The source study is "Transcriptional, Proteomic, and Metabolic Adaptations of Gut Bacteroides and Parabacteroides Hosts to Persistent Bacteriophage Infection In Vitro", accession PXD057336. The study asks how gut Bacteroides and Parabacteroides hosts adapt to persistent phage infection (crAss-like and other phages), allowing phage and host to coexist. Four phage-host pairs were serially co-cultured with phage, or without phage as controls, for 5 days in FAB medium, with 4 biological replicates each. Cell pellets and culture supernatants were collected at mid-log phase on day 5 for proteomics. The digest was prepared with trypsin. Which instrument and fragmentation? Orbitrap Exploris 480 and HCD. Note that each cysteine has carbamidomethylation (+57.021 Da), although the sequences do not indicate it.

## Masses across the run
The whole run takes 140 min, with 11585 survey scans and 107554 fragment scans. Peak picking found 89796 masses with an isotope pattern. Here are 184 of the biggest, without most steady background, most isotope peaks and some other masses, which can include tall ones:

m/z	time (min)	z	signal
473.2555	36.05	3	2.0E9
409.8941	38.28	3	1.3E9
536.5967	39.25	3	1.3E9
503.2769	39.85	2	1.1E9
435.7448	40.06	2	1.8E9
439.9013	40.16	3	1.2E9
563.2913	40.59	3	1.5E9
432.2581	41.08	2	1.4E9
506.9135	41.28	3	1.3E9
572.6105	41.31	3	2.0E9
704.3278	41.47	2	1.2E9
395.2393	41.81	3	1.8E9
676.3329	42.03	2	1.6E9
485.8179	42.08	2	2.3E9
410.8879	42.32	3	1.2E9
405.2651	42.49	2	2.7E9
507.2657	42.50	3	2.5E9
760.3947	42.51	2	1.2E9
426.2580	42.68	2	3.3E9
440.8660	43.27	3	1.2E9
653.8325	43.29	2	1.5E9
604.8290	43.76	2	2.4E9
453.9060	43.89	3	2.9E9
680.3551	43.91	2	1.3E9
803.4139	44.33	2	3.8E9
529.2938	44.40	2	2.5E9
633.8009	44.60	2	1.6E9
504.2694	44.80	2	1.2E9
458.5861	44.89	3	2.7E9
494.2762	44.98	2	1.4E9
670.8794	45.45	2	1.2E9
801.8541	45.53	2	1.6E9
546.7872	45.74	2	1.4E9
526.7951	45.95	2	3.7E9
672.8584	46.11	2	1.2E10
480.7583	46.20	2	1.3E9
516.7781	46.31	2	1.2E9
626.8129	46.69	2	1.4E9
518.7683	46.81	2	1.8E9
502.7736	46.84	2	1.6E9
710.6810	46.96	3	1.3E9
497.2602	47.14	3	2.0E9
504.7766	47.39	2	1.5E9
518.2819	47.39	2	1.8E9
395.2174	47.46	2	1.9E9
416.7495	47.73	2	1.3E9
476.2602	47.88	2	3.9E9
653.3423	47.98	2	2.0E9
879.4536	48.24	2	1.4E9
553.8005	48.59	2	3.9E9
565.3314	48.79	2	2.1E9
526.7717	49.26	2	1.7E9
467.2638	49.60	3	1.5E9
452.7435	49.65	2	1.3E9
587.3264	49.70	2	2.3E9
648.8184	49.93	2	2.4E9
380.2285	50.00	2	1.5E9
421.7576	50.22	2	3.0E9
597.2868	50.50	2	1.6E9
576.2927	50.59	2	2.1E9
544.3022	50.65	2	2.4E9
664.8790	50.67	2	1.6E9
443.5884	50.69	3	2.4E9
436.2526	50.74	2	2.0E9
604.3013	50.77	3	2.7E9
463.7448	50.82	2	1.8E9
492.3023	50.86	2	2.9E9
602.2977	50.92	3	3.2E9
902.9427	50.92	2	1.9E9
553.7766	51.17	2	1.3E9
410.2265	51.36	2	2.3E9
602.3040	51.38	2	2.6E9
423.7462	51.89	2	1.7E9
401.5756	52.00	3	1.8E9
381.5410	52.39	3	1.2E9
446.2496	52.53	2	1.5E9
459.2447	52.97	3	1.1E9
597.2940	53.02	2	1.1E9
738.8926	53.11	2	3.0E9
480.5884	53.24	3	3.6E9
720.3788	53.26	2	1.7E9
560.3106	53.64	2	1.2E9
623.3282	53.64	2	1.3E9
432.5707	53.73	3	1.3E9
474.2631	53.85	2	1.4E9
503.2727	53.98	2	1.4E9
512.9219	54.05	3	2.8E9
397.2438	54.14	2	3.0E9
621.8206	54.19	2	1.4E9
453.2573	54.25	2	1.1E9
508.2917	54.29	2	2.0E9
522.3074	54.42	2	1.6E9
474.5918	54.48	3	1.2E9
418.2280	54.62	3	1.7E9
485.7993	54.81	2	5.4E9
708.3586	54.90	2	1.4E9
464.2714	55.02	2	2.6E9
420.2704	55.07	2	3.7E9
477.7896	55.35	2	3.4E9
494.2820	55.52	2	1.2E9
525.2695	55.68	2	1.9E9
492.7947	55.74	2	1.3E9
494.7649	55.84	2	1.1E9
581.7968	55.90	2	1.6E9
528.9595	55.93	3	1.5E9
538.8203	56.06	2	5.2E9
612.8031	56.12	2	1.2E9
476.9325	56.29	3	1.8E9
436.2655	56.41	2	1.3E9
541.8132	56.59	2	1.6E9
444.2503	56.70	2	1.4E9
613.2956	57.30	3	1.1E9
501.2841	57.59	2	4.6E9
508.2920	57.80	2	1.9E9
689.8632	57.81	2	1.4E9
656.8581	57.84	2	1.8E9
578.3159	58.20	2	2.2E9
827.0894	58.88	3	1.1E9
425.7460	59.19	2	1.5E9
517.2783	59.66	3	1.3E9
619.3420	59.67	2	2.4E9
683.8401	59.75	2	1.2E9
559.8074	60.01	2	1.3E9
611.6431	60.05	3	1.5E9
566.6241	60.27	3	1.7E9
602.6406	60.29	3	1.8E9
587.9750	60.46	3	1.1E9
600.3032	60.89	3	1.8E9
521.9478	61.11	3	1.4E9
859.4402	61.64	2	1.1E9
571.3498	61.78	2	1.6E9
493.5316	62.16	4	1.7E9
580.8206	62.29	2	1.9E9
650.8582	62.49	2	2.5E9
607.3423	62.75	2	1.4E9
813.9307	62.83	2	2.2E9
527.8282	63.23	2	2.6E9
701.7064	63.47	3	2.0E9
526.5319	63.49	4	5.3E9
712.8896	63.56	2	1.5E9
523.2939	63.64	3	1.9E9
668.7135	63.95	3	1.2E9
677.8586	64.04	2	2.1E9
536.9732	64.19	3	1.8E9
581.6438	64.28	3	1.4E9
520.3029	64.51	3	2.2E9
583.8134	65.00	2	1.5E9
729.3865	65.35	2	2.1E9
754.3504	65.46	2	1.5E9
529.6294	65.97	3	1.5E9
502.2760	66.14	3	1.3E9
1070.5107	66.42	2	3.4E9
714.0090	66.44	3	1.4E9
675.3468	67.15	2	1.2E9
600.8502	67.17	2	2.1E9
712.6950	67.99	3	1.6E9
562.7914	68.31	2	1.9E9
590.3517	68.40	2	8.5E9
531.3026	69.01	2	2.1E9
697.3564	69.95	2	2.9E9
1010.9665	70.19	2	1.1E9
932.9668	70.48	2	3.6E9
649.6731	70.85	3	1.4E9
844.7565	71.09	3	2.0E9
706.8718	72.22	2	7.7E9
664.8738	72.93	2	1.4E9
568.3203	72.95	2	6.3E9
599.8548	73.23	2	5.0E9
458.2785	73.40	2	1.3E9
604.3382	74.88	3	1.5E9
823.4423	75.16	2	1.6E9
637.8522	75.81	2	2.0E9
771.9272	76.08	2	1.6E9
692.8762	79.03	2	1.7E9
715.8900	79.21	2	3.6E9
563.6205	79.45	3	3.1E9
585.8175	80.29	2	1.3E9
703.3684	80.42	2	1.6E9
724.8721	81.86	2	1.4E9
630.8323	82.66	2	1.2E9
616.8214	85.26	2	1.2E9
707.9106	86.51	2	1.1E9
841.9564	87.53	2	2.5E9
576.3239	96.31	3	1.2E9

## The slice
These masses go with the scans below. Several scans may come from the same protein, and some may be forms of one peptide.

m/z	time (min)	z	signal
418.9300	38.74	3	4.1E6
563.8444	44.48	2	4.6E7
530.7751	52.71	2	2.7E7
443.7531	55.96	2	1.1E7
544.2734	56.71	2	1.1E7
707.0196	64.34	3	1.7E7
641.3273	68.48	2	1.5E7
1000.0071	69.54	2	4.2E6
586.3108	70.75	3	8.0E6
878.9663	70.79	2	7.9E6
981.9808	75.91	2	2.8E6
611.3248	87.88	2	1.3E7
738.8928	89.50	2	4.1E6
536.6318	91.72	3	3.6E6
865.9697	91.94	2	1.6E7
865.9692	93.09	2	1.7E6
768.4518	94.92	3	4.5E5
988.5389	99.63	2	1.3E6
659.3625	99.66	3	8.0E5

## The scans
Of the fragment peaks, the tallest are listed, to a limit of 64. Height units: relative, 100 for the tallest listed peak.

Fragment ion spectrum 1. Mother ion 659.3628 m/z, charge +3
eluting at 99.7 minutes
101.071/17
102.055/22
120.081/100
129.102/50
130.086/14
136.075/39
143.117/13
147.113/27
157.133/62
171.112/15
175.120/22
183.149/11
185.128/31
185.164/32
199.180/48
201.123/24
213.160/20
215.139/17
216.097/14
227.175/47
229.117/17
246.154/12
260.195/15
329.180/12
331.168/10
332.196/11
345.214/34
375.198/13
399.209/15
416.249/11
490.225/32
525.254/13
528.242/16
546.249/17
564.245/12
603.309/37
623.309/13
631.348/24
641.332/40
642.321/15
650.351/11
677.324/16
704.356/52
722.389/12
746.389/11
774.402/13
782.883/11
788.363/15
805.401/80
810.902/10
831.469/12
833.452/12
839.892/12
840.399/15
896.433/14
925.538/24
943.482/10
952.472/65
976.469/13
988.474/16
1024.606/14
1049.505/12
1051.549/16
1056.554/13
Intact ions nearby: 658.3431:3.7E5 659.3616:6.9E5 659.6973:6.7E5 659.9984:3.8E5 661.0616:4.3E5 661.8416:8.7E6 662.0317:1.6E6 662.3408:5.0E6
Peaks accounted for: Imm-F (120.081); y7 (805.401); y8 (952.472); y6 (704.356); a2 (199.180); b2 (227.175); y5 (603.309); y4 (490.225); b10 (925.538); Imm-E (102.055); y1 (175.120); y9 (1051.549); b11 (1024.606); y3 (375.198); y2 (246.154); internal-TGAV (329.180)
ID: LLITGPTTGAVFTTLDEAR [confident]
From: U32 family peptidase (DWX27_22555, A0AAQ0LJP5, Bacteroides intestinalis)

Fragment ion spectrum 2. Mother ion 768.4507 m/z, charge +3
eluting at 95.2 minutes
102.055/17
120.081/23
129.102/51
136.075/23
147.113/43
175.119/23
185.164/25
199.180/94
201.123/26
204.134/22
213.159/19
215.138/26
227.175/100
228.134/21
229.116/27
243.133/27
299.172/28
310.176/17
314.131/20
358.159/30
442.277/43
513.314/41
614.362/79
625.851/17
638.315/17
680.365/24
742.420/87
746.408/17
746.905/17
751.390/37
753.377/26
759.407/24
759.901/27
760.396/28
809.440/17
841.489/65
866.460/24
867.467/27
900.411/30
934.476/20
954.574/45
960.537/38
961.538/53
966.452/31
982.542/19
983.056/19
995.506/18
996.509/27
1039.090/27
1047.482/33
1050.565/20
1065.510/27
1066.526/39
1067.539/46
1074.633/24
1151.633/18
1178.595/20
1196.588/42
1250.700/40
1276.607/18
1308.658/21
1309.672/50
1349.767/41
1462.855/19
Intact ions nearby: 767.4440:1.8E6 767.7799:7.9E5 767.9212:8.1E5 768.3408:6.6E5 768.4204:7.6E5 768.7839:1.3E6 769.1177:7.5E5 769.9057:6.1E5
Peaks accounted for: b2 (227.175); a2 (199.180); y7 (742.420); y6 (614.362); y8 (841.489); y9 (954.574); y4 (442.277); b12 (1349.767); y5 (513.314); b11 (1250.700); internal-DLE (358.159); y6-NH3++ (299.172); y19++ (1039.090); y1 (175.119); y18++ (982.542); b13 (1462.855); b10 (1151.633); b11++ (625.851); Imm-E (102.055)
ID: LLLDLENPDKVVIVQTAPAVR [confident]
From: NADH:ubiquinone oxidoreductase (DWX27_07380, A0A412PAX5, Bacteroides intestinalis)

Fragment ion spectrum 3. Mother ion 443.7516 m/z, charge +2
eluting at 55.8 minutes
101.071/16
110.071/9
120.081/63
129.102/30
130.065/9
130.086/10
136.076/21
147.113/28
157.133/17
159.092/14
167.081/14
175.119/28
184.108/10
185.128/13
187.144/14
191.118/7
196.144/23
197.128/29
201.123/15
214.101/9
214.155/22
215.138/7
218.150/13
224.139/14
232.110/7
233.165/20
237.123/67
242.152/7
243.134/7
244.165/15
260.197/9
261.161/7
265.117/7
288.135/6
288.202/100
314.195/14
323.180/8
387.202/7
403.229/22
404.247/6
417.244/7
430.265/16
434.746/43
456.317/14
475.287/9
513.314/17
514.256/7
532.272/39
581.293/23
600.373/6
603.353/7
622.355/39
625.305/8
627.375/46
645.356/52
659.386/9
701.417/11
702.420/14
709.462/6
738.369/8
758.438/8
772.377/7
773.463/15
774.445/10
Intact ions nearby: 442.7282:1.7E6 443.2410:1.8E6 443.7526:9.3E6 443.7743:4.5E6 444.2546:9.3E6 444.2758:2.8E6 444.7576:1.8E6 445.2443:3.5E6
Peaks accounted for: y2 (288.202); y5 (645.356); precursor-H2O++ (434.746); y4 (532.272); y1 (175.119); b5-H2O (581.293); a2 (214.155); y3 (403.229); a1 (101.071); b2-H2O (224.139); y6 (758.438); y5++ (323.180); b2 (242.152); y4-H2O (514.256)
ID: QLLEDIR [fairly confident]
From: NADH:ubiquinone oxidoreductase (DWX27_07380, A0A412PAX5, Bacteroides intestinalis)

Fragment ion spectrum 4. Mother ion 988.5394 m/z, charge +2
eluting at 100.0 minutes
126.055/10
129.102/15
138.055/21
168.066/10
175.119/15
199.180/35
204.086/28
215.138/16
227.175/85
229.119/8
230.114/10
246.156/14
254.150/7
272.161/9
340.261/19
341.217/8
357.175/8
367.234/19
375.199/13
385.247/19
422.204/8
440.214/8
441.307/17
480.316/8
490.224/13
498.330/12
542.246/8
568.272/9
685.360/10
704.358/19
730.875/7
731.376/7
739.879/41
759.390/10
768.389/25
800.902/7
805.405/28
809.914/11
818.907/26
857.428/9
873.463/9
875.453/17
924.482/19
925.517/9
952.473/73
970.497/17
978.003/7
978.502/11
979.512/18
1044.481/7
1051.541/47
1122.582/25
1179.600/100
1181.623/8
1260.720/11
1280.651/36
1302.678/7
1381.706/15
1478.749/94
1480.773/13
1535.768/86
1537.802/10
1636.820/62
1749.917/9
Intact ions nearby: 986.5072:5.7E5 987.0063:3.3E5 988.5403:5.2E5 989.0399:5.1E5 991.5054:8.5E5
Same neutral mass as scan 1, in a different charge state and at about the same time. The peaks in common include that scan's y1, y2, y3, y4, y6, y7, y8 and y9.
Peaks accounted for: y11 (1179.600); y14 (1478.749); y15 (1535.768); b2 (227.175); y8 (952.473); y16 (1636.820); y9 (1051.541); y14++ (739.879); y12 (1280.651); a2 (199.180); y7 (805.405); y16++ (818.907); y10 (1122.582); y15++ (768.389); y6 (704.358); internal-LITG (385.247); b3 (340.261); y17++ (875.453); b4 (441.307); internal-IT (215.138); y13 (1381.706); y1 (175.119); y2 (246.156); y3 (375.199); y4 (490.224); b5 (498.330); y16-H2O++ (809.914); y15-H2O++ (759.390); internal-TGA (230.114); y17 (1749.917); internal-ITG (272.161); internal-LD (229.119); internal-TGPT (357.175); b5-H2O (480.316); internal-ITG-H2O (254.150); y14-H2O++ isotope (731.376); y14-H2O++ (730.875)
ID: LLITGPTTGAVFTTLDEAR [confident]
From: U32 family peptidase (DWX27_22555, A0AAQ0LJP5, Bacteroides intestinalis)

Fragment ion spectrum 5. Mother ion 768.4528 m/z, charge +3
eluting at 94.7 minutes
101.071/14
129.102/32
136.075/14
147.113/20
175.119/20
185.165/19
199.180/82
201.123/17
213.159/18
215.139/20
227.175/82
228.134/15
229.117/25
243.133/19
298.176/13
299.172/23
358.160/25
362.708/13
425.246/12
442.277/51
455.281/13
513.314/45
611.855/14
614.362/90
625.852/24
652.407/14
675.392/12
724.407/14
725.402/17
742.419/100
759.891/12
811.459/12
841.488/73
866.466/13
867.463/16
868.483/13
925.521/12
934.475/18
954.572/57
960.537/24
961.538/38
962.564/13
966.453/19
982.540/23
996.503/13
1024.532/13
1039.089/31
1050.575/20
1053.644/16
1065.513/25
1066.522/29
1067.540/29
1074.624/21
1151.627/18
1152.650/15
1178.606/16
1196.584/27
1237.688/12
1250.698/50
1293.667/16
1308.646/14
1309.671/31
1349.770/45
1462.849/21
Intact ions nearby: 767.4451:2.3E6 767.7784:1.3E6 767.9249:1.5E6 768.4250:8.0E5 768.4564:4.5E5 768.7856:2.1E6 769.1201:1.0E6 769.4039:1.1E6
The same precursor as scan 2 and at about the same time. Recurring here: scan 2's y4, y5, y6, y7, y8, y9, y18++ and y19++.
Peaks accounted for: y7 (742.419); y6 (614.362); b2 (227.175); a2 (199.180); y8 (841.488); y9 (954.572); y4 (442.277); b11 (1250.698); b12 (1349.770); y5 (513.314); y19++ (1039.089); internal-LD (229.117); internal-DLE (358.160); b11++ (625.852); y18++ (982.540); y6-NH3++ (299.172); b13 (1462.849); internal-LE-CO (215.139); y1 (175.119); internal-VI-CO (185.165); internal-LE (243.133); internal-VI (213.159); b10 (1151.627); internal-LD-CO (201.123); y10 (1053.644); internal-VQ (228.134); Imm-Q (101.071); y7-H2O (724.407); internal-PDKVVI (652.407); b4 (455.281); y16++ (868.483); y7-H2O++ (362.708); b7 (811.459); y4-NH3 (425.246); b12++ (675.392)
ID: LLLDLENPDKVVIVQTAPAVR [confident]
From: NADH:ubiquinone oxidoreductase (DWX27_07380, A0A412PAX5, Bacteroides intestinalis)

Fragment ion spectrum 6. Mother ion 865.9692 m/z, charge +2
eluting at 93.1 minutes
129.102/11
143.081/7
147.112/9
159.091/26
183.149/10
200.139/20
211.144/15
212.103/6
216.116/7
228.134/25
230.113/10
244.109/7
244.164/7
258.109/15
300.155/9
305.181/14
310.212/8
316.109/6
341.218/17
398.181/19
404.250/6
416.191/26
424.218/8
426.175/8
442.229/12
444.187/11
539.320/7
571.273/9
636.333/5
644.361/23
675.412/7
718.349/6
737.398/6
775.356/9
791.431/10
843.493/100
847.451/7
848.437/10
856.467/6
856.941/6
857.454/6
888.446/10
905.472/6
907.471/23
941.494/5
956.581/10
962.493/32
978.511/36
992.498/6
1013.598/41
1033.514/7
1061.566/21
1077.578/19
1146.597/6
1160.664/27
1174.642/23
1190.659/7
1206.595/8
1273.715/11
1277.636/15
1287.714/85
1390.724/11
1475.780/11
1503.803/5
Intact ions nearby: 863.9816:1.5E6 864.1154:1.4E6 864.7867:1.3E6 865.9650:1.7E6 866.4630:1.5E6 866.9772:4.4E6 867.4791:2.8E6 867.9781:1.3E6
Peaks accounted for: y9 (843.493); y11 (1013.598); y12 (1160.664); y3 (305.181); b5 (442.229); y1-H2O (129.102); y15 (1475.780); internal-AGT (230.113); y10 (956.581); b9 (888.446); b8 (775.356); b6 (571.273); y1 (147.112); internal-LGE (300.155); b5-H2O (424.218); b2 (143.081); y7 (675.412); internal-PAGTLV (539.320); internal-AGT-H2O (212.103); b7 (718.349); y4 (404.250); precursor-NH3++ (857.454)
ID: AALGEEFGLPAGTLVTGK [confident]
From: NADH:ubiquinone oxidoreductase (DWX27_07380, A0A412PAX5, Bacteroides intestinalis)

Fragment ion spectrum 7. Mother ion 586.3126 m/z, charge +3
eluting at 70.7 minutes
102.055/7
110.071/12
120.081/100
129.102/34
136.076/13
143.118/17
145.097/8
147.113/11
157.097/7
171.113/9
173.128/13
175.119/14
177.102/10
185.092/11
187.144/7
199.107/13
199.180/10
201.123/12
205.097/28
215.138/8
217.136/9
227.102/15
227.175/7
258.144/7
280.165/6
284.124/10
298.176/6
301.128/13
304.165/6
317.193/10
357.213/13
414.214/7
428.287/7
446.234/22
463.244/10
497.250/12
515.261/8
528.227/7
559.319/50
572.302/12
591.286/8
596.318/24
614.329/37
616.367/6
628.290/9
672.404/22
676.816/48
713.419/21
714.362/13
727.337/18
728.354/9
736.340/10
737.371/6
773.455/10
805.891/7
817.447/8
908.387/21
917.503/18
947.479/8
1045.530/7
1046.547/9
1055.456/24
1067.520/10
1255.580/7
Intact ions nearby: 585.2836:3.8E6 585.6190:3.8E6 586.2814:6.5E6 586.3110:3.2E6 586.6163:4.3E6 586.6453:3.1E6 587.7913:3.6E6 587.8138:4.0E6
Peaks accounted for: y5 (559.319); b5 (614.329); b5-H2O (596.318); y4 (446.234); y6 (672.404); y9 (917.503); y1 (175.119); Imm-Y (136.076); b2 (301.128); Imm-H (110.071); b4-H2O (497.250); y11++ (572.302); internal-PEG (284.124); y3 (317.193); y7 (773.455); b10-H2O (1067.520); y10 (1046.547); b4 (515.261); Imm-E (102.055); b3 (414.214); y5++ (280.165); internal-TVP (298.176)
ID: HYITVPEGSTILEAAR [confident]
From: NADH:ubiquinone oxidoreductase (DWX27_07380, A0A412PAX5, Bacteroides intestinalis)
Probably mixed in: FGVTPSIFGDASDCRK, 3+, precursor 586.28. Ions: y1 (147.113); b2 (205.097); b3 (304.165); y3 (463.244); y6 (736.340); y8 (908.387); y9 (1055.456); y11 (1255.580)

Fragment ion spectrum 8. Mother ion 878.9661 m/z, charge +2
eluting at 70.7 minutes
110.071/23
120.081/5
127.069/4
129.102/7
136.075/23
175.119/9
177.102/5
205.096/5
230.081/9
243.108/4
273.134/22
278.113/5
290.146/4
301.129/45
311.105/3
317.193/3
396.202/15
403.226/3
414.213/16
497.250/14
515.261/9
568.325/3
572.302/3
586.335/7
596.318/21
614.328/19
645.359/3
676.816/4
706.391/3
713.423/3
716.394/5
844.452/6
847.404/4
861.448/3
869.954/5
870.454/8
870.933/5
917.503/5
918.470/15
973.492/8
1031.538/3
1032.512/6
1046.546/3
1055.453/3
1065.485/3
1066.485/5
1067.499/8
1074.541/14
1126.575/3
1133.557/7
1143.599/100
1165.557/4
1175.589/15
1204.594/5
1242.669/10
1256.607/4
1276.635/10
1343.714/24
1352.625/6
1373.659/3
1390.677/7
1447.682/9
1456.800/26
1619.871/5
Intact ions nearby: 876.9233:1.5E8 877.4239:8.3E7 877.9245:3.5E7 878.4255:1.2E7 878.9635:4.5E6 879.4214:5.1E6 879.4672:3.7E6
Same neutral mass as scan 7, at another charge and at about the same time. The peaks in common include scan 7's b3, b4, b5, y1, y3, y9, y10 and y11++.
Peaks accounted for: y11 (1143.599); b2 (301.129); y14 (1456.800); y13 (1343.714); Imm-Y (136.075); Imm-H (110.071); a2 (273.134); b5-H2O (596.318); b5 (614.328); b3 (414.213); b3-H2O (396.202); b4-H2O (497.250); y12 (1242.669); b4 (515.261); y1 (175.119); precursor-NH3++ (870.454); a5 (586.335); precursor-H2O++ (869.954); y15 (1619.871); y9 (917.503); y10 (1046.546); y11++ (572.302); y11-NH3 (1126.575); y3 (317.193)
ID: HYITVPEGSTILEAAR [confident]
From: NADH:ubiquinone oxidoreductase (DWX27_07380, A0A412PAX5, Bacteroides intestinalis)

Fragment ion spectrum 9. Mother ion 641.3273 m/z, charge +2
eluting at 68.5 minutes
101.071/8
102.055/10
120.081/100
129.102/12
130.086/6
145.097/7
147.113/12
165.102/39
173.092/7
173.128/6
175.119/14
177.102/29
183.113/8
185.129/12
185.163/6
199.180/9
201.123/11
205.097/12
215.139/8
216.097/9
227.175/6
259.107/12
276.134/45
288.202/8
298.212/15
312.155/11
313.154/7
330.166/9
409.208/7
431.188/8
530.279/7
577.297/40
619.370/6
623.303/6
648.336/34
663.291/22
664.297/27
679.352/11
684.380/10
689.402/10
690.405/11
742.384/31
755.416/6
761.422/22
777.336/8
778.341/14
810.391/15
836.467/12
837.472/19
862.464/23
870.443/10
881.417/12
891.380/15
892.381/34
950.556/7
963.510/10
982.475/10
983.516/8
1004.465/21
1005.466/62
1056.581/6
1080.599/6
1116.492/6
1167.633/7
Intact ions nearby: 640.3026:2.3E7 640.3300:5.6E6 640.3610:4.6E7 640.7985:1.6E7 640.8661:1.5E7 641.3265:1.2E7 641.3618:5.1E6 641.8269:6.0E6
Peaks accounted for: Imm-F (120.081); y5 (577.297); y6 (648.336); a2 (177.102); y8 (862.464); y7 (761.422); y1 (147.113); y1-H2O (129.102); b2 (205.097); y9 (963.510); y10-H2O++ (530.279); y3 (409.208); y1-NH3 (130.086)
ID: GFNTTIAPAFDK [confident]
From: NADH:ubiquinone oxidoreductase (DWX27_07380, A0A412PAX5, Bacteroides intestinalis)
Probably mixed in: FQLNNPMMER, 2+, precursor 640.30. Ions: y1 (175.119); b2 (276.134); y5 (663.291); y6 (777.336); y7 (891.380); y8 (1004.465)

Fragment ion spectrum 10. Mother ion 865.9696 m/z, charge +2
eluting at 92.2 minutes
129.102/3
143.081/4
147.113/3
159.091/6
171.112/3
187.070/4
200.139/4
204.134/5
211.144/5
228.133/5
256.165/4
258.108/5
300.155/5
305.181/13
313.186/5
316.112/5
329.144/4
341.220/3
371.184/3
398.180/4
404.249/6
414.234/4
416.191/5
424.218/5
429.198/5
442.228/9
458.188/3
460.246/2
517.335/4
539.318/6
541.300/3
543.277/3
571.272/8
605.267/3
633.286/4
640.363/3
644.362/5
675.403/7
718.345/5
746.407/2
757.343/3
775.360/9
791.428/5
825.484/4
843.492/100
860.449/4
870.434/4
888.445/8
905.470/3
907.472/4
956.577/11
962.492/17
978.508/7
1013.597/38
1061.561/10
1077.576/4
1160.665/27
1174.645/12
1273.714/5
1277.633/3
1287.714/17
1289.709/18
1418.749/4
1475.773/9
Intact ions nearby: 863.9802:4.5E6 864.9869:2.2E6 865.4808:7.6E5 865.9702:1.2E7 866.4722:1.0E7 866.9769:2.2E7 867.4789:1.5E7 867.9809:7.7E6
Same precursor as scan 6. The peaks in common include that scan's y3, y4, y7, y9, y10, y11, y12 and y15.
Peaks accounted for: y9 (843.492); y11 (1013.597); y12 (1160.665); y13 (1289.709); y3 (305.181); y10 (956.577); b8 (775.360); y15 (1475.773); b5 (442.228); b9 (888.445); b6 (571.272); y7 (675.403); internal-PAGTLV (539.318); y4 (404.249); internal-LGEE (429.198); internal-LGE (300.155); y2 (204.134); internal-GEE (316.112); b5-H2O (424.218); b7 (718.345); internal-LP (211.144); b4 (313.186); b2 (143.081); y9-H2O (825.484); y14 (1418.749); b3 (256.165); internal-GE (187.070); a9 (860.449); y5 (517.335); a5 (414.234); b9-H2O (870.434); y1 (147.113); internal-LG (171.112); y1-H2O (129.102); b8-H2O (757.343); a6 (543.277)
ID: AALGEEFGLPAGTLVTGK [confident]
From: NADH:ubiquinone oxidoreductase (DWX27_07380, A0A412PAX5, Bacteroides intestinalis)
Probably mixed in: EAGWPLVAGSSTLDVTK, 2+, precursor 865.96. Ions: b3 (258.108); y9 (907.472); y10 (978.508); y11 (1077.576); y13 (1287.714)

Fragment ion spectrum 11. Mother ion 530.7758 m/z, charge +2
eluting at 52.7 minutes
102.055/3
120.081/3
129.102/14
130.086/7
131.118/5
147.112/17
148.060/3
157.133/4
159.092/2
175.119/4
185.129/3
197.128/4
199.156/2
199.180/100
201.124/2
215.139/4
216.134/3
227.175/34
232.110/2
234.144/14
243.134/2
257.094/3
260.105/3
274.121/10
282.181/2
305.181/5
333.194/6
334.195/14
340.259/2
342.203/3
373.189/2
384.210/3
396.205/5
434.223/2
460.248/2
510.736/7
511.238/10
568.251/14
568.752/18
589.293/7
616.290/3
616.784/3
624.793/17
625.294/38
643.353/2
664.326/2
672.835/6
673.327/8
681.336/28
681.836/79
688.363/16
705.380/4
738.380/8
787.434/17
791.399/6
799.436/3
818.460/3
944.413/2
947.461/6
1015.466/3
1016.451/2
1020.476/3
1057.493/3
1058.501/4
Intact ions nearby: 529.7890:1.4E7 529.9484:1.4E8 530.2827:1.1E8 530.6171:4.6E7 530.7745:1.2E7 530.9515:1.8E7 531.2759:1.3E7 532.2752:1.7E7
Peaks accounted for: y7 (787.434); y6 (688.363); b2 (274.121); y5 (589.293); y8 (947.461); y1 (175.119); Imm-E (102.055); b3 (373.189); y4 (460.248)
ID: ICVVEVEGR [fairly confident]
From: NADH:ubiquinone oxidoreductase (DWX27_07380, A0A412PAX5, Bacteroides intestinalis)
Probably mixed in: LILLDNDSRNEASK, 3+, precursor 529.95. Ions: y1 (147.112); b2 (227.175); y2 (234.144); y3 (305.181); b3 (340.259); y4 (434.223); y7 (791.399)

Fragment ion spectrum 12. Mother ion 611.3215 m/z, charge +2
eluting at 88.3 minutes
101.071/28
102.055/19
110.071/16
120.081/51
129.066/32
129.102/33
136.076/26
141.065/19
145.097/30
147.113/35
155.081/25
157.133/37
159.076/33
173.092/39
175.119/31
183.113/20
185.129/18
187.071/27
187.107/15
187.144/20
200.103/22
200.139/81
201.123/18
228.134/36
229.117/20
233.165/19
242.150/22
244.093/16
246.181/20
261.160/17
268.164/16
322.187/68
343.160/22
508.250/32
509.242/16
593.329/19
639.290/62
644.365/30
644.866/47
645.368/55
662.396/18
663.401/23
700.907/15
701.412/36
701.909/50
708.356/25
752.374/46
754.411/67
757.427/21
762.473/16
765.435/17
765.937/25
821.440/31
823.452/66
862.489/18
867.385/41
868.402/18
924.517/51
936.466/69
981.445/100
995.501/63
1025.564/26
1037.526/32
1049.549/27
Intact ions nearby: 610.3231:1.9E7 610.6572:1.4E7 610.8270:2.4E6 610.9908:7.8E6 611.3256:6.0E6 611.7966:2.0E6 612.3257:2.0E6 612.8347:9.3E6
Peaks accounted for: y8 (936.466); Imm-F (120.081); b2 (173.092); y1 (147.113); y1-H2O (129.102); y7 (821.440); a2 (145.097); y9 (1049.549); y6 (708.356); b2-H2O (155.081); Imm-E (102.055); y5 (593.329); b3-H2O (268.164)
ID: ATIDLDGFELK [confident]
From: NADH:ubiquinone oxidoreductase (DWX27_07380, A0A412PAX5, Bacteroides intestinalis)
Probably mixed in: GAINDLMADFR, 2+, precursor 611.79. Ions: b2 (129.066); y1 (175.119); b3 (242.150); y2 (322.187); y4 (508.250); y5 (639.290); y6 (752.374); y8 (981.445)

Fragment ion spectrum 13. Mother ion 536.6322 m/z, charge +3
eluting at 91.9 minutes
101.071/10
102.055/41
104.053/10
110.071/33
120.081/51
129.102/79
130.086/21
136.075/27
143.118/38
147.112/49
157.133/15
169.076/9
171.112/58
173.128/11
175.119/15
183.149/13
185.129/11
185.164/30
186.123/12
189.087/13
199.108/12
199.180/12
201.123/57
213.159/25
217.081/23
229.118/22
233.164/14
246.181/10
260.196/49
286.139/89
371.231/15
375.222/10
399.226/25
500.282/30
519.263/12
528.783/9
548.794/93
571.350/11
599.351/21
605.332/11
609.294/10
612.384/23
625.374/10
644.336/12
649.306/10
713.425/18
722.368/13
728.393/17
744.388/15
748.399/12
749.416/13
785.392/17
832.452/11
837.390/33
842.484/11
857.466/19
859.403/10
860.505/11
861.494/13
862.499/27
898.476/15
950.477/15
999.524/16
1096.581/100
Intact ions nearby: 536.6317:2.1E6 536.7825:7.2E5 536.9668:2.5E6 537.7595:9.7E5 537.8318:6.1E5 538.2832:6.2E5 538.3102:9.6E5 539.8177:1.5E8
Peaks accounted for: y9 (1096.581); y9++ (548.794); internal-GID (286.139); y1-H2O (129.102); b2 (171.112); y1 (147.112); y2 (260.196); a2 (143.118); Imm-H (110.071); b4 (399.226); y1-NH3 (130.086); y6 (785.392); y8 (999.524); y7 (898.476); a4 (371.231); internal-PTLCHI (722.368); y10++ (605.332); y5 (625.374); y3 (375.222)
ID: IGIDIPTLCHIDLK [confident]
From: NADH:ubiquinone oxidoreductase (DWX27_07380, A0A412PAX5, Bacteroides intestinalis)

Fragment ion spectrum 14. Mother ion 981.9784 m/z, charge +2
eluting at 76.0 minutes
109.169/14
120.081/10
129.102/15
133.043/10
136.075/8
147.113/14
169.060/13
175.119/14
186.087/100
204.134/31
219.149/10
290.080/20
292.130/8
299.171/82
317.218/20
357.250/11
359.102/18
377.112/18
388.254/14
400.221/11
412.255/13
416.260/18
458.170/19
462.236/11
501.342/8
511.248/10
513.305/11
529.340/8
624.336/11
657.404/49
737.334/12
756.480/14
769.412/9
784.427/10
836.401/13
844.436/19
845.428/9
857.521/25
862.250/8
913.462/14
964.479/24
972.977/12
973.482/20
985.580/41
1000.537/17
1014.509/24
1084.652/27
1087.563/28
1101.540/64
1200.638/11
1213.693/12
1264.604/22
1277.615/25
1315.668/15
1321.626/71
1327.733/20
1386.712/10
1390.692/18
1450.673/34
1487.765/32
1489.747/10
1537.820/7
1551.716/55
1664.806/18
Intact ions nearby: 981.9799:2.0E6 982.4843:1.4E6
Peaks accounted for: internal-GALG (299.171); y7 (657.404); y10 (985.580); y14 (1487.765); y11 (1084.652); y9 (857.521); y13 (1327.733); b2 (290.080); b4-H2O (458.170); b3 (377.112); b3-H2O (359.102); y4 (416.260); y1 (175.119); y12 (1213.693); a1 (133.043)
ID: CESVCNEVQTVGALGAIR [fairly confident]
From: NADH:ubiquinone oxidoreductase (DWX27_07380, A0A412PAX5, Bacteroides intestinalis)

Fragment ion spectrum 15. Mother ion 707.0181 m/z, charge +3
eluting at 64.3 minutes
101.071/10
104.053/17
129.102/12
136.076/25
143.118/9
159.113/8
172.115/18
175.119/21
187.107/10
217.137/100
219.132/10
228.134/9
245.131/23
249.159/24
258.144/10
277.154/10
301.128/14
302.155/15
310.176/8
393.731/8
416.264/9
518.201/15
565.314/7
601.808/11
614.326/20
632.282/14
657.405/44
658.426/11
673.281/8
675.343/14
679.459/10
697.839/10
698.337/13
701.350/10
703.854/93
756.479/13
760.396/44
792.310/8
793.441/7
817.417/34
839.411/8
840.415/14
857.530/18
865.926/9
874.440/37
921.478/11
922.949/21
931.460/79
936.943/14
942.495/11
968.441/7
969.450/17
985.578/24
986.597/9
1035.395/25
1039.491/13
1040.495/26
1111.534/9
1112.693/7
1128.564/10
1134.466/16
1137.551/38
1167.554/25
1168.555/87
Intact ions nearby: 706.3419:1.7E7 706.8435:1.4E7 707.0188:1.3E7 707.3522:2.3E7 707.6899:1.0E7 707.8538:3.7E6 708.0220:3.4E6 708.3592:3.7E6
Relative to scan 14, this peptide measures about 156.09 Da heavier. The peaks in common include that scan's y1, y4, y7, y9 and y10.
Peaks accounted for: y7 (657.405); b8 (1035.395); y10 (985.578); y1 (175.119); y9 (857.530); b9 (1134.466); b8++ (518.201); b5 (632.282); y8 (756.479); Imm-Q (101.071); precursor-NH3+++ (701.350); y4 (416.264); b6 (792.310); b11-H2O++ (673.281)
ID: RCESVCNEVQTVGALGAIR [confident]
From: NADH:ubiquinone oxidoreductase (DWX27_07380, A0A412PAX5, Bacteroides intestinalis)
Probably mixed in: MIGAAETELADYK, 2+, precursor 706.34. Ions: b2 (245.131); b3 (302.155); y2 (310.176); y7 (839.411); y9 (1039.491); y11 (1167.554)

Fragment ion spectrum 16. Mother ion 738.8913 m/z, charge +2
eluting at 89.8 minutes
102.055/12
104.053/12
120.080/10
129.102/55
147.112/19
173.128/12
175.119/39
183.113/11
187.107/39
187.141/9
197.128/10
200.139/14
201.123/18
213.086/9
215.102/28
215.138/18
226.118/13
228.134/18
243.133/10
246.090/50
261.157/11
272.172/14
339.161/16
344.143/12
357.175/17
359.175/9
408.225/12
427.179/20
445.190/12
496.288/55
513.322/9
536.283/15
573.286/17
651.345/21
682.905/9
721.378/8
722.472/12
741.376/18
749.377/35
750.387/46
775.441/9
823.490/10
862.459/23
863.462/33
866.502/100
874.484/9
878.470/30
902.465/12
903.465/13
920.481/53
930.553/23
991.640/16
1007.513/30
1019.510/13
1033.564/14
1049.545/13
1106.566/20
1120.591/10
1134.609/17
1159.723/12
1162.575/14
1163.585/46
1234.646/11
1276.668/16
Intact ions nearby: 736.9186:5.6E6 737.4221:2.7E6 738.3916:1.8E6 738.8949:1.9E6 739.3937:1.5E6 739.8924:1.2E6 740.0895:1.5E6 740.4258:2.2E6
Peaks accounted for: y1 (175.119); y8 (1007.513); y7 (878.470); y5 (651.345); a2 (215.138); b3 (357.175); a1 (102.055); y10 (1234.646); b2 (243.133); y9 (1120.591)
ID: ELNLEQVAEIYR [confident]
From: U32 family peptidase (DWX27_22555, A0AAQ0LJP5, Bacteroides intestinalis)

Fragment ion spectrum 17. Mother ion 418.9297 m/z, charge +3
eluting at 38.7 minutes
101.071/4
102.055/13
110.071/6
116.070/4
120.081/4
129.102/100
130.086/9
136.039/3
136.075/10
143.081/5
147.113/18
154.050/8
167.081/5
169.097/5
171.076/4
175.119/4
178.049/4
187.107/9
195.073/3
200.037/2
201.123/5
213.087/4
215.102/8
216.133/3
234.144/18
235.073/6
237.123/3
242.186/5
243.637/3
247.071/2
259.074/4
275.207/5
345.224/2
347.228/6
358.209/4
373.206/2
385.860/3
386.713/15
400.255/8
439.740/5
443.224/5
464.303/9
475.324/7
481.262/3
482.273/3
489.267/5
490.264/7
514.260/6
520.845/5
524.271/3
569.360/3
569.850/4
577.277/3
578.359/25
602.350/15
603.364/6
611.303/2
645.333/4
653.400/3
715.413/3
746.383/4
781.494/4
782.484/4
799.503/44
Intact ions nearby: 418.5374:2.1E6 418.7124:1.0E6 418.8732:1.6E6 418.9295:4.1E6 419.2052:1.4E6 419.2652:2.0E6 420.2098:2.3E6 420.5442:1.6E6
Peaks accounted for: y1-H2O (129.102); y7 (799.503); y10++ (578.359); y1 (147.113); y8++ (464.303); y1-NH3 (130.086); a2 (187.107); y7++ (400.255); b2 (215.102); y4 (475.324); y9++ (520.845); y2 (275.207); y10-NH3++ (569.850); y7-H2O (781.494); Imm-Q (101.071); internal-PVQTVK (653.400)
ID: VDLKPVQTVKK [confident]
From: U32 family peptidase (DWX27_22555, A0AAQ0LJP5, Bacteroides intestinalis)

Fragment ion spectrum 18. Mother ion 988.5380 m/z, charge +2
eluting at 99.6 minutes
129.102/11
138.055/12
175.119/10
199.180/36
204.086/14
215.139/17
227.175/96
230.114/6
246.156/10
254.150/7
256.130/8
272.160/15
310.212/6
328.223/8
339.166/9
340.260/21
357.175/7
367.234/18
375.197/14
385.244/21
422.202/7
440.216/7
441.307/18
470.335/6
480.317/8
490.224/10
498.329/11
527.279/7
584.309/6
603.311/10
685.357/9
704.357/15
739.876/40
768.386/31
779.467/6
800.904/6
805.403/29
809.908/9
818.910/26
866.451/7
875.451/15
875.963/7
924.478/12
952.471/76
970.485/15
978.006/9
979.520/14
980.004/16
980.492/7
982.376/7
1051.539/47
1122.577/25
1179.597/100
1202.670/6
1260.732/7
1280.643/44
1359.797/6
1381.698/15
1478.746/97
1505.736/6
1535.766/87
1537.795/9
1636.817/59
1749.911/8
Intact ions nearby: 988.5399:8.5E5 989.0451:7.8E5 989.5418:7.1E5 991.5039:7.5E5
Same precursor as scan 4 and at about the same time. Shared peaks include scan 4's y14, y14++, y15, y15++, y16, y16++, y17 and y17++.
Peaks accounted for: y11 (1179.597); y14 (1478.746); b2 (227.175); y15 (1535.766); y8 (952.471); y16 (1636.817); y9 (1051.539); y12 (1280.643); y14++ (739.876); a2 (199.180); y15++ (768.386); y7 (805.403); y16++ (818.910); y10 (1122.577); b3 (340.260); internal-LITG (385.244); b4 (441.307); internal-IT (215.139); y6 (704.357); internal-ITG (272.160); y17++ (875.451); y13 (1381.698); y3 (375.197); b5 (498.329); y4 (490.224); y1 (175.119); y5 (603.311); y2 (246.156); y16-H2O++ (809.908); b5-H2O (480.317); internal-TGP (256.130); y17 (1749.911); internal-LIT (328.223); internal-PTTGAV (527.279); internal-ITG-H2O (254.150); internal-TGPT (357.175); y17-H2O++ (866.451); a5 (470.335); b8-H2O (779.467); internal-TGA (230.114); internal-LIT-H2O (310.212)
ID: LLITGPTTGAVFTTLDEAR [confident]
From: U32 family peptidase (DWX27_22555, A0AAQ0LJP5, Bacteroides intestinalis)

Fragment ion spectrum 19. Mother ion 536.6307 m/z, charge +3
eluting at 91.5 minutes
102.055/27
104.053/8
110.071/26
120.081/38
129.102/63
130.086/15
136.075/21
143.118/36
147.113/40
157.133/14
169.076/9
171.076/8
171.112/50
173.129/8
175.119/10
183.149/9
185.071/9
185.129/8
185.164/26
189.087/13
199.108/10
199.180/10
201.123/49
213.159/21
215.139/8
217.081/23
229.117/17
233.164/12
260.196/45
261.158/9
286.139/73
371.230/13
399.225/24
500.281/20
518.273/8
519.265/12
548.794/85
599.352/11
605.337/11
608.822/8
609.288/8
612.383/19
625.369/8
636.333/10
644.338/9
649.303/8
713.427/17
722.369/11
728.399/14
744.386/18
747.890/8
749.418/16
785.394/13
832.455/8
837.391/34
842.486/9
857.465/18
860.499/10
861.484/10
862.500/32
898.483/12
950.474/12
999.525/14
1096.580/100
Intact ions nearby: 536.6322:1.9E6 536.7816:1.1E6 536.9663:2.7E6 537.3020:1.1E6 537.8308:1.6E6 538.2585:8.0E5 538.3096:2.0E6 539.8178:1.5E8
Same precursor as scan 13 and at about the same time. The peaks in common include scan 13's y2, y5, y6, y7, y8, y9, y9++ and y10++.
Peaks accounted for: y9 (1096.580); y9++ (548.794); internal-GID (286.139); y1-H2O (129.102); b2 (171.112); y2 (260.196); y1 (147.113); a2 (143.118); Imm-H (110.071); b4 (399.225); y1-NH3 (130.086); y8 (999.525); a4 (371.230); y6 (785.394); y7 (898.483); y10++ (605.337); internal-PTLCHI (722.369); y5 (625.369)
ID: IGIDIPTLCHIDLK [confident]
From: NADH:ubiquinone oxidoreductase (DWX27_07380, A0A412PAX5, Bacteroides intestinalis)

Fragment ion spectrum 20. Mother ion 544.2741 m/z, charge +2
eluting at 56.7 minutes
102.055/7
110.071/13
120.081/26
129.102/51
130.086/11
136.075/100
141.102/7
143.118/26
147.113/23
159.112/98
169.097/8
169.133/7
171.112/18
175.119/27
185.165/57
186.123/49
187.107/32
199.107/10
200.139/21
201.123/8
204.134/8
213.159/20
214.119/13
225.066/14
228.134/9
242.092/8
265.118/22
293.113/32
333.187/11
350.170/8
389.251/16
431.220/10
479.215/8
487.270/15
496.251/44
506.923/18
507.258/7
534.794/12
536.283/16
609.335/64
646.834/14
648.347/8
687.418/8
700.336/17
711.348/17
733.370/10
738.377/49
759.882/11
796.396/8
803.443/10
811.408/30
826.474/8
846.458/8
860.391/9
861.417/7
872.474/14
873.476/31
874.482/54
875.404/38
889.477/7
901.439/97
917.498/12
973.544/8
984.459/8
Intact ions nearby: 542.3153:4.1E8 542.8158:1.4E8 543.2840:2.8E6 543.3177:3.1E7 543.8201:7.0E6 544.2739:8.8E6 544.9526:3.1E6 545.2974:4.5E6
Peaks accounted for: Imm-Y (136.075); a2 (159.112); y7 (901.439); y5 (609.335); y6 (738.377); y4 (496.251); b2 (187.107); y1 (175.119); y3 (333.187); b2-H2O (169.097); b4 (479.215); b3 (350.170); Imm-E (102.055)
ID: SVYEIYTGR [confident]
From: NADH:ubiquinone oxidoreductase (DWX27_07380, A0A412PAX5, Bacteroides intestinalis)

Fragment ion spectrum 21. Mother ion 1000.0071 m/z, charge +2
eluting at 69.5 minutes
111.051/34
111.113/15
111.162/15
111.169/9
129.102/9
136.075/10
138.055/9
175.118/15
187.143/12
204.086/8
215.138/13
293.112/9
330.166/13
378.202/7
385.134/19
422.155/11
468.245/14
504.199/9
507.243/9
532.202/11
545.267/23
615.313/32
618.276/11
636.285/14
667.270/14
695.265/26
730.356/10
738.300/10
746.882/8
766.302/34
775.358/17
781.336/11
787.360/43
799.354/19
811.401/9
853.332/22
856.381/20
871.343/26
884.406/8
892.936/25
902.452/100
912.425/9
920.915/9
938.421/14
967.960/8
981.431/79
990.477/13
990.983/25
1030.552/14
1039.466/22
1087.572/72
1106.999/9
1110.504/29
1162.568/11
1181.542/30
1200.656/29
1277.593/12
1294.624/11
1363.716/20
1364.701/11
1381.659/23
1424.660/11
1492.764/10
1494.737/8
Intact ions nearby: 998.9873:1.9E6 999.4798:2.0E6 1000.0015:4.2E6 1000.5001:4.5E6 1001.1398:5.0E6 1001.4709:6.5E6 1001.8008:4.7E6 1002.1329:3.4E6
Peaks accounted for: y8 (902.452); y10 (1087.572); y11 (1200.656); y15++ (892.936); y12 (1363.716); b6 (799.354); y1 (175.118); b5 (636.285); y9 (1030.552); b2 (215.138); a2 (187.143); b6-H2O (781.336); internal-YEE (422.155); b5-H2O (618.276); y13 (1492.764); Imm-Y (136.075); y14++ (811.401); b4 (507.243); b7 (912.425); y13++ (746.882); b3 (378.202)
ID: TLYEEYLGKPLSETAER [confident]
From: NADH:ubiquinone oxidoreductase (DWX27_07380, A0A412PAX5, Bacteroides intestinalis)
Probably mixed in: ITDIMFDGTDEDLRQTK, 2+, precursor 999.48. Ions: b3 (330.166); y10 (1162.568); y11 (1277.593); y12 (1424.660)

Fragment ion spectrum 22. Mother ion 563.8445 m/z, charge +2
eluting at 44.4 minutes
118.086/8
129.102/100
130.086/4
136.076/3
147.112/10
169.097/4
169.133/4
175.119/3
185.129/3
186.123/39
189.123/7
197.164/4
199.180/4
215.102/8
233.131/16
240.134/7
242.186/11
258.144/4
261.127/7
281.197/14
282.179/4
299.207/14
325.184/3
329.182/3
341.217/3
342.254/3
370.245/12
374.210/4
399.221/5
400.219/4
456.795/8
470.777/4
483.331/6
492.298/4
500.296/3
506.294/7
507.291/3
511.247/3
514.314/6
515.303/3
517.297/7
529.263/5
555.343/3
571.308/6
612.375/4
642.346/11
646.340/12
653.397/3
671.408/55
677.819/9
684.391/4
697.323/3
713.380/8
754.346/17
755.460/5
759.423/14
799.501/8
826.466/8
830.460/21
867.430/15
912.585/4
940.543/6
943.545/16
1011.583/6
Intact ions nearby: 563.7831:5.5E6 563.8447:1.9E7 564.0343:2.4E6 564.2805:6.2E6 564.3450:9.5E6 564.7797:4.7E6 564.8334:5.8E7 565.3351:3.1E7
Compared with scan 17, this peptide measures about 128.09 Da lighter. Shared peaks include that scan's b2 and y1. Shifted by that mass, divided by the ion's charge: scan 17's y7 to 671.408 (y6 here), y9++ to 456.795 (y8++ here), y10++ to 514.314 (y9++ here).
Peaks accounted for: y1-H2O (129.102); y6 (671.408); y1 (147.112); y8++ (456.795); b2 (215.102); y7 (799.501); y9++ (514.314); y1-NH3 (130.086); y8 (912.585); y6-H2O (653.397)
ID: VDLKPVQTVK [confident]
From: U32 family peptidase (DWX27_22555, A0AAQ0LJP5, Bacteroides intestinalis)
Probably mixed in: GKLAIEKEAAV, 2+, precursor 564.83. Ions: y1 (118.086); b2 (186.123); y2 (189.123); b3 (299.207); b4 (370.245); b5 (483.331); y5 (517.297); y6 (646.340); y7 (759.423); y8 (830.460); b9 (940.543); y9 (943.545); b10 (1011.583)

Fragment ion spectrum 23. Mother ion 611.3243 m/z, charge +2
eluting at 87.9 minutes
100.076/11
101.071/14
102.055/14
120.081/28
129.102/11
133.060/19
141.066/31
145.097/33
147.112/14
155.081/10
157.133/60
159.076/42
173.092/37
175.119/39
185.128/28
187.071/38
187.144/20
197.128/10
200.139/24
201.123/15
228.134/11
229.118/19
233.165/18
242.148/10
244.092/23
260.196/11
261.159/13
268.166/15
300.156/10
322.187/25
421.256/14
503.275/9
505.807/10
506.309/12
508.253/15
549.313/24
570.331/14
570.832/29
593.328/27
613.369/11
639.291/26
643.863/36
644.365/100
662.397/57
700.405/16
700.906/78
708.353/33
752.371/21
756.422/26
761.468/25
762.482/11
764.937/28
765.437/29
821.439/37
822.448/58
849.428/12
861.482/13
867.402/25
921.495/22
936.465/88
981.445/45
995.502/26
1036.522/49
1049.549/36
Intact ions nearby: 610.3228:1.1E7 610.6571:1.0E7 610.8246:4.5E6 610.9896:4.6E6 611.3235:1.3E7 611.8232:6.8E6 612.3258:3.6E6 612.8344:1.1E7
The same precursor as scan 12 and at about the same time. Shared peaks include that scan's b2, y1, y5, y6, y7, y8 and y9.
Peaks accounted for: y8 (936.465); y7 (821.439); b2 (173.092); y9 (1049.549); y6 (708.353); a2 (145.097); Imm-F (120.081); y5 (593.328); b3-H2O (268.166); Imm-E (102.055); y1 (147.112); y1-H2O (129.102); y2 (260.196); b2-H2O (155.081)
ID: ATIDLDGFELK [confident]
From: NADH:ubiquinone oxidoreductase (DWX27_07380, A0A412PAX5, Bacteroides intestinalis)
Probably mixed in: GAINDLMADFR, 2+, precursor 611.79. Ions: y1 (175.119); b3 (242.148); y2 (322.187); y4 (508.253); y5 (639.291); y6 (752.371); y7 (867.402); y8 (981.445)

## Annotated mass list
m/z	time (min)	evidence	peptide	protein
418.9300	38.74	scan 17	VDLKPVQTVKK	U32 family peptidase (A0AAQ0LJP5)
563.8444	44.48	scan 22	VDLKPVQTVK	U32 family peptidase (A0AAQ0LJP5)
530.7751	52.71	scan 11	ICVVEVEGR	NADH:ubiquinone oxidoreductase (A0A412PAX5)
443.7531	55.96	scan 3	QLLEDIR	NADH:ubiquinone oxidoreductase (A0A412PAX5)
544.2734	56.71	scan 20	SVYEIYTGR	NADH:ubiquinone oxidoreductase (A0A412PAX5)
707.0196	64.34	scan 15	RCESVCNEVQTVGALGAIR	NADH:ubiquinone oxidoreductase (A0A412PAX5)
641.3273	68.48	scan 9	GFNTTIAPAFDK	NADH:ubiquinone oxidoreductase (A0A412PAX5)
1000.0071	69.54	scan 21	TLYEEYLGKPLSETAER	NADH:ubiquinone oxidoreductase (A0A412PAX5)
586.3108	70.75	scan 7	HYITVPEGSTILEAAR	NADH:ubiquinone oxidoreductase (A0A412PAX5)
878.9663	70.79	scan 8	HYITVPEGSTILEAAR	NADH:ubiquinone oxidoreductase (A0A412PAX5)
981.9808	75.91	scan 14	CESVCNEVQTVGALGAIR	NADH:ubiquinone oxidoreductase (A0A412PAX5)
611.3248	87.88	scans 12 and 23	ATIDLDGFELK	NADH:ubiquinone oxidoreductase (A0A412PAX5)
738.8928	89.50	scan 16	ELNLEQVAEIYR	U32 family peptidase (A0AAQ0LJP5)
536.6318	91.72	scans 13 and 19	IGIDIPTLCHIDLK	NADH:ubiquinone oxidoreductase (A0A412PAX5)
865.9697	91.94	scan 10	AALGEEFGLPAGTLVTGK	NADH:ubiquinone oxidoreductase (A0A412PAX5)
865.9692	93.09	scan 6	AALGEEFGLPAGTLVTGK	NADH:ubiquinone oxidoreductase (A0A412PAX5)
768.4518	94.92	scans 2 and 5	LLLDLENPDKVVIVQTAPAVR	NADH:ubiquinone oxidoreductase (A0A412PAX5)
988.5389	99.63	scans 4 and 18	LLITGPTTGAVFTTLDEAR	U32 family peptidase (A0AAQ0LJP5)
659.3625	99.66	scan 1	LLITGPTTGAVFTTLDEAR	U32 family peptidase (A0AAQ0LJP5)

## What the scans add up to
- Scans 1, 4, 16, 17, 18 and 22: 4 peptides of U32 family peptidase (DWX27_22555, A0AAQ0LJP5, Bacteroides intestinalis). These scans cover residues 145-156 and 361-390 of its 429 residues.
- Scans 2, 3, 5, 6, 7, 8, 9, 10, 11, 12, 13, 14, 15, 19, 20, 21 and 23: 12 peptides of NADH:ubiquinone oxidoreductase (DWX27_07380, A0A412PAX5, Bacteroides intestinalis). These scans cover residues 13-28, 30-43, 56-64, 160-178, 180-191, 222-260, 444-452, 471-481, 493-499 and 560-576 of its 588 residues.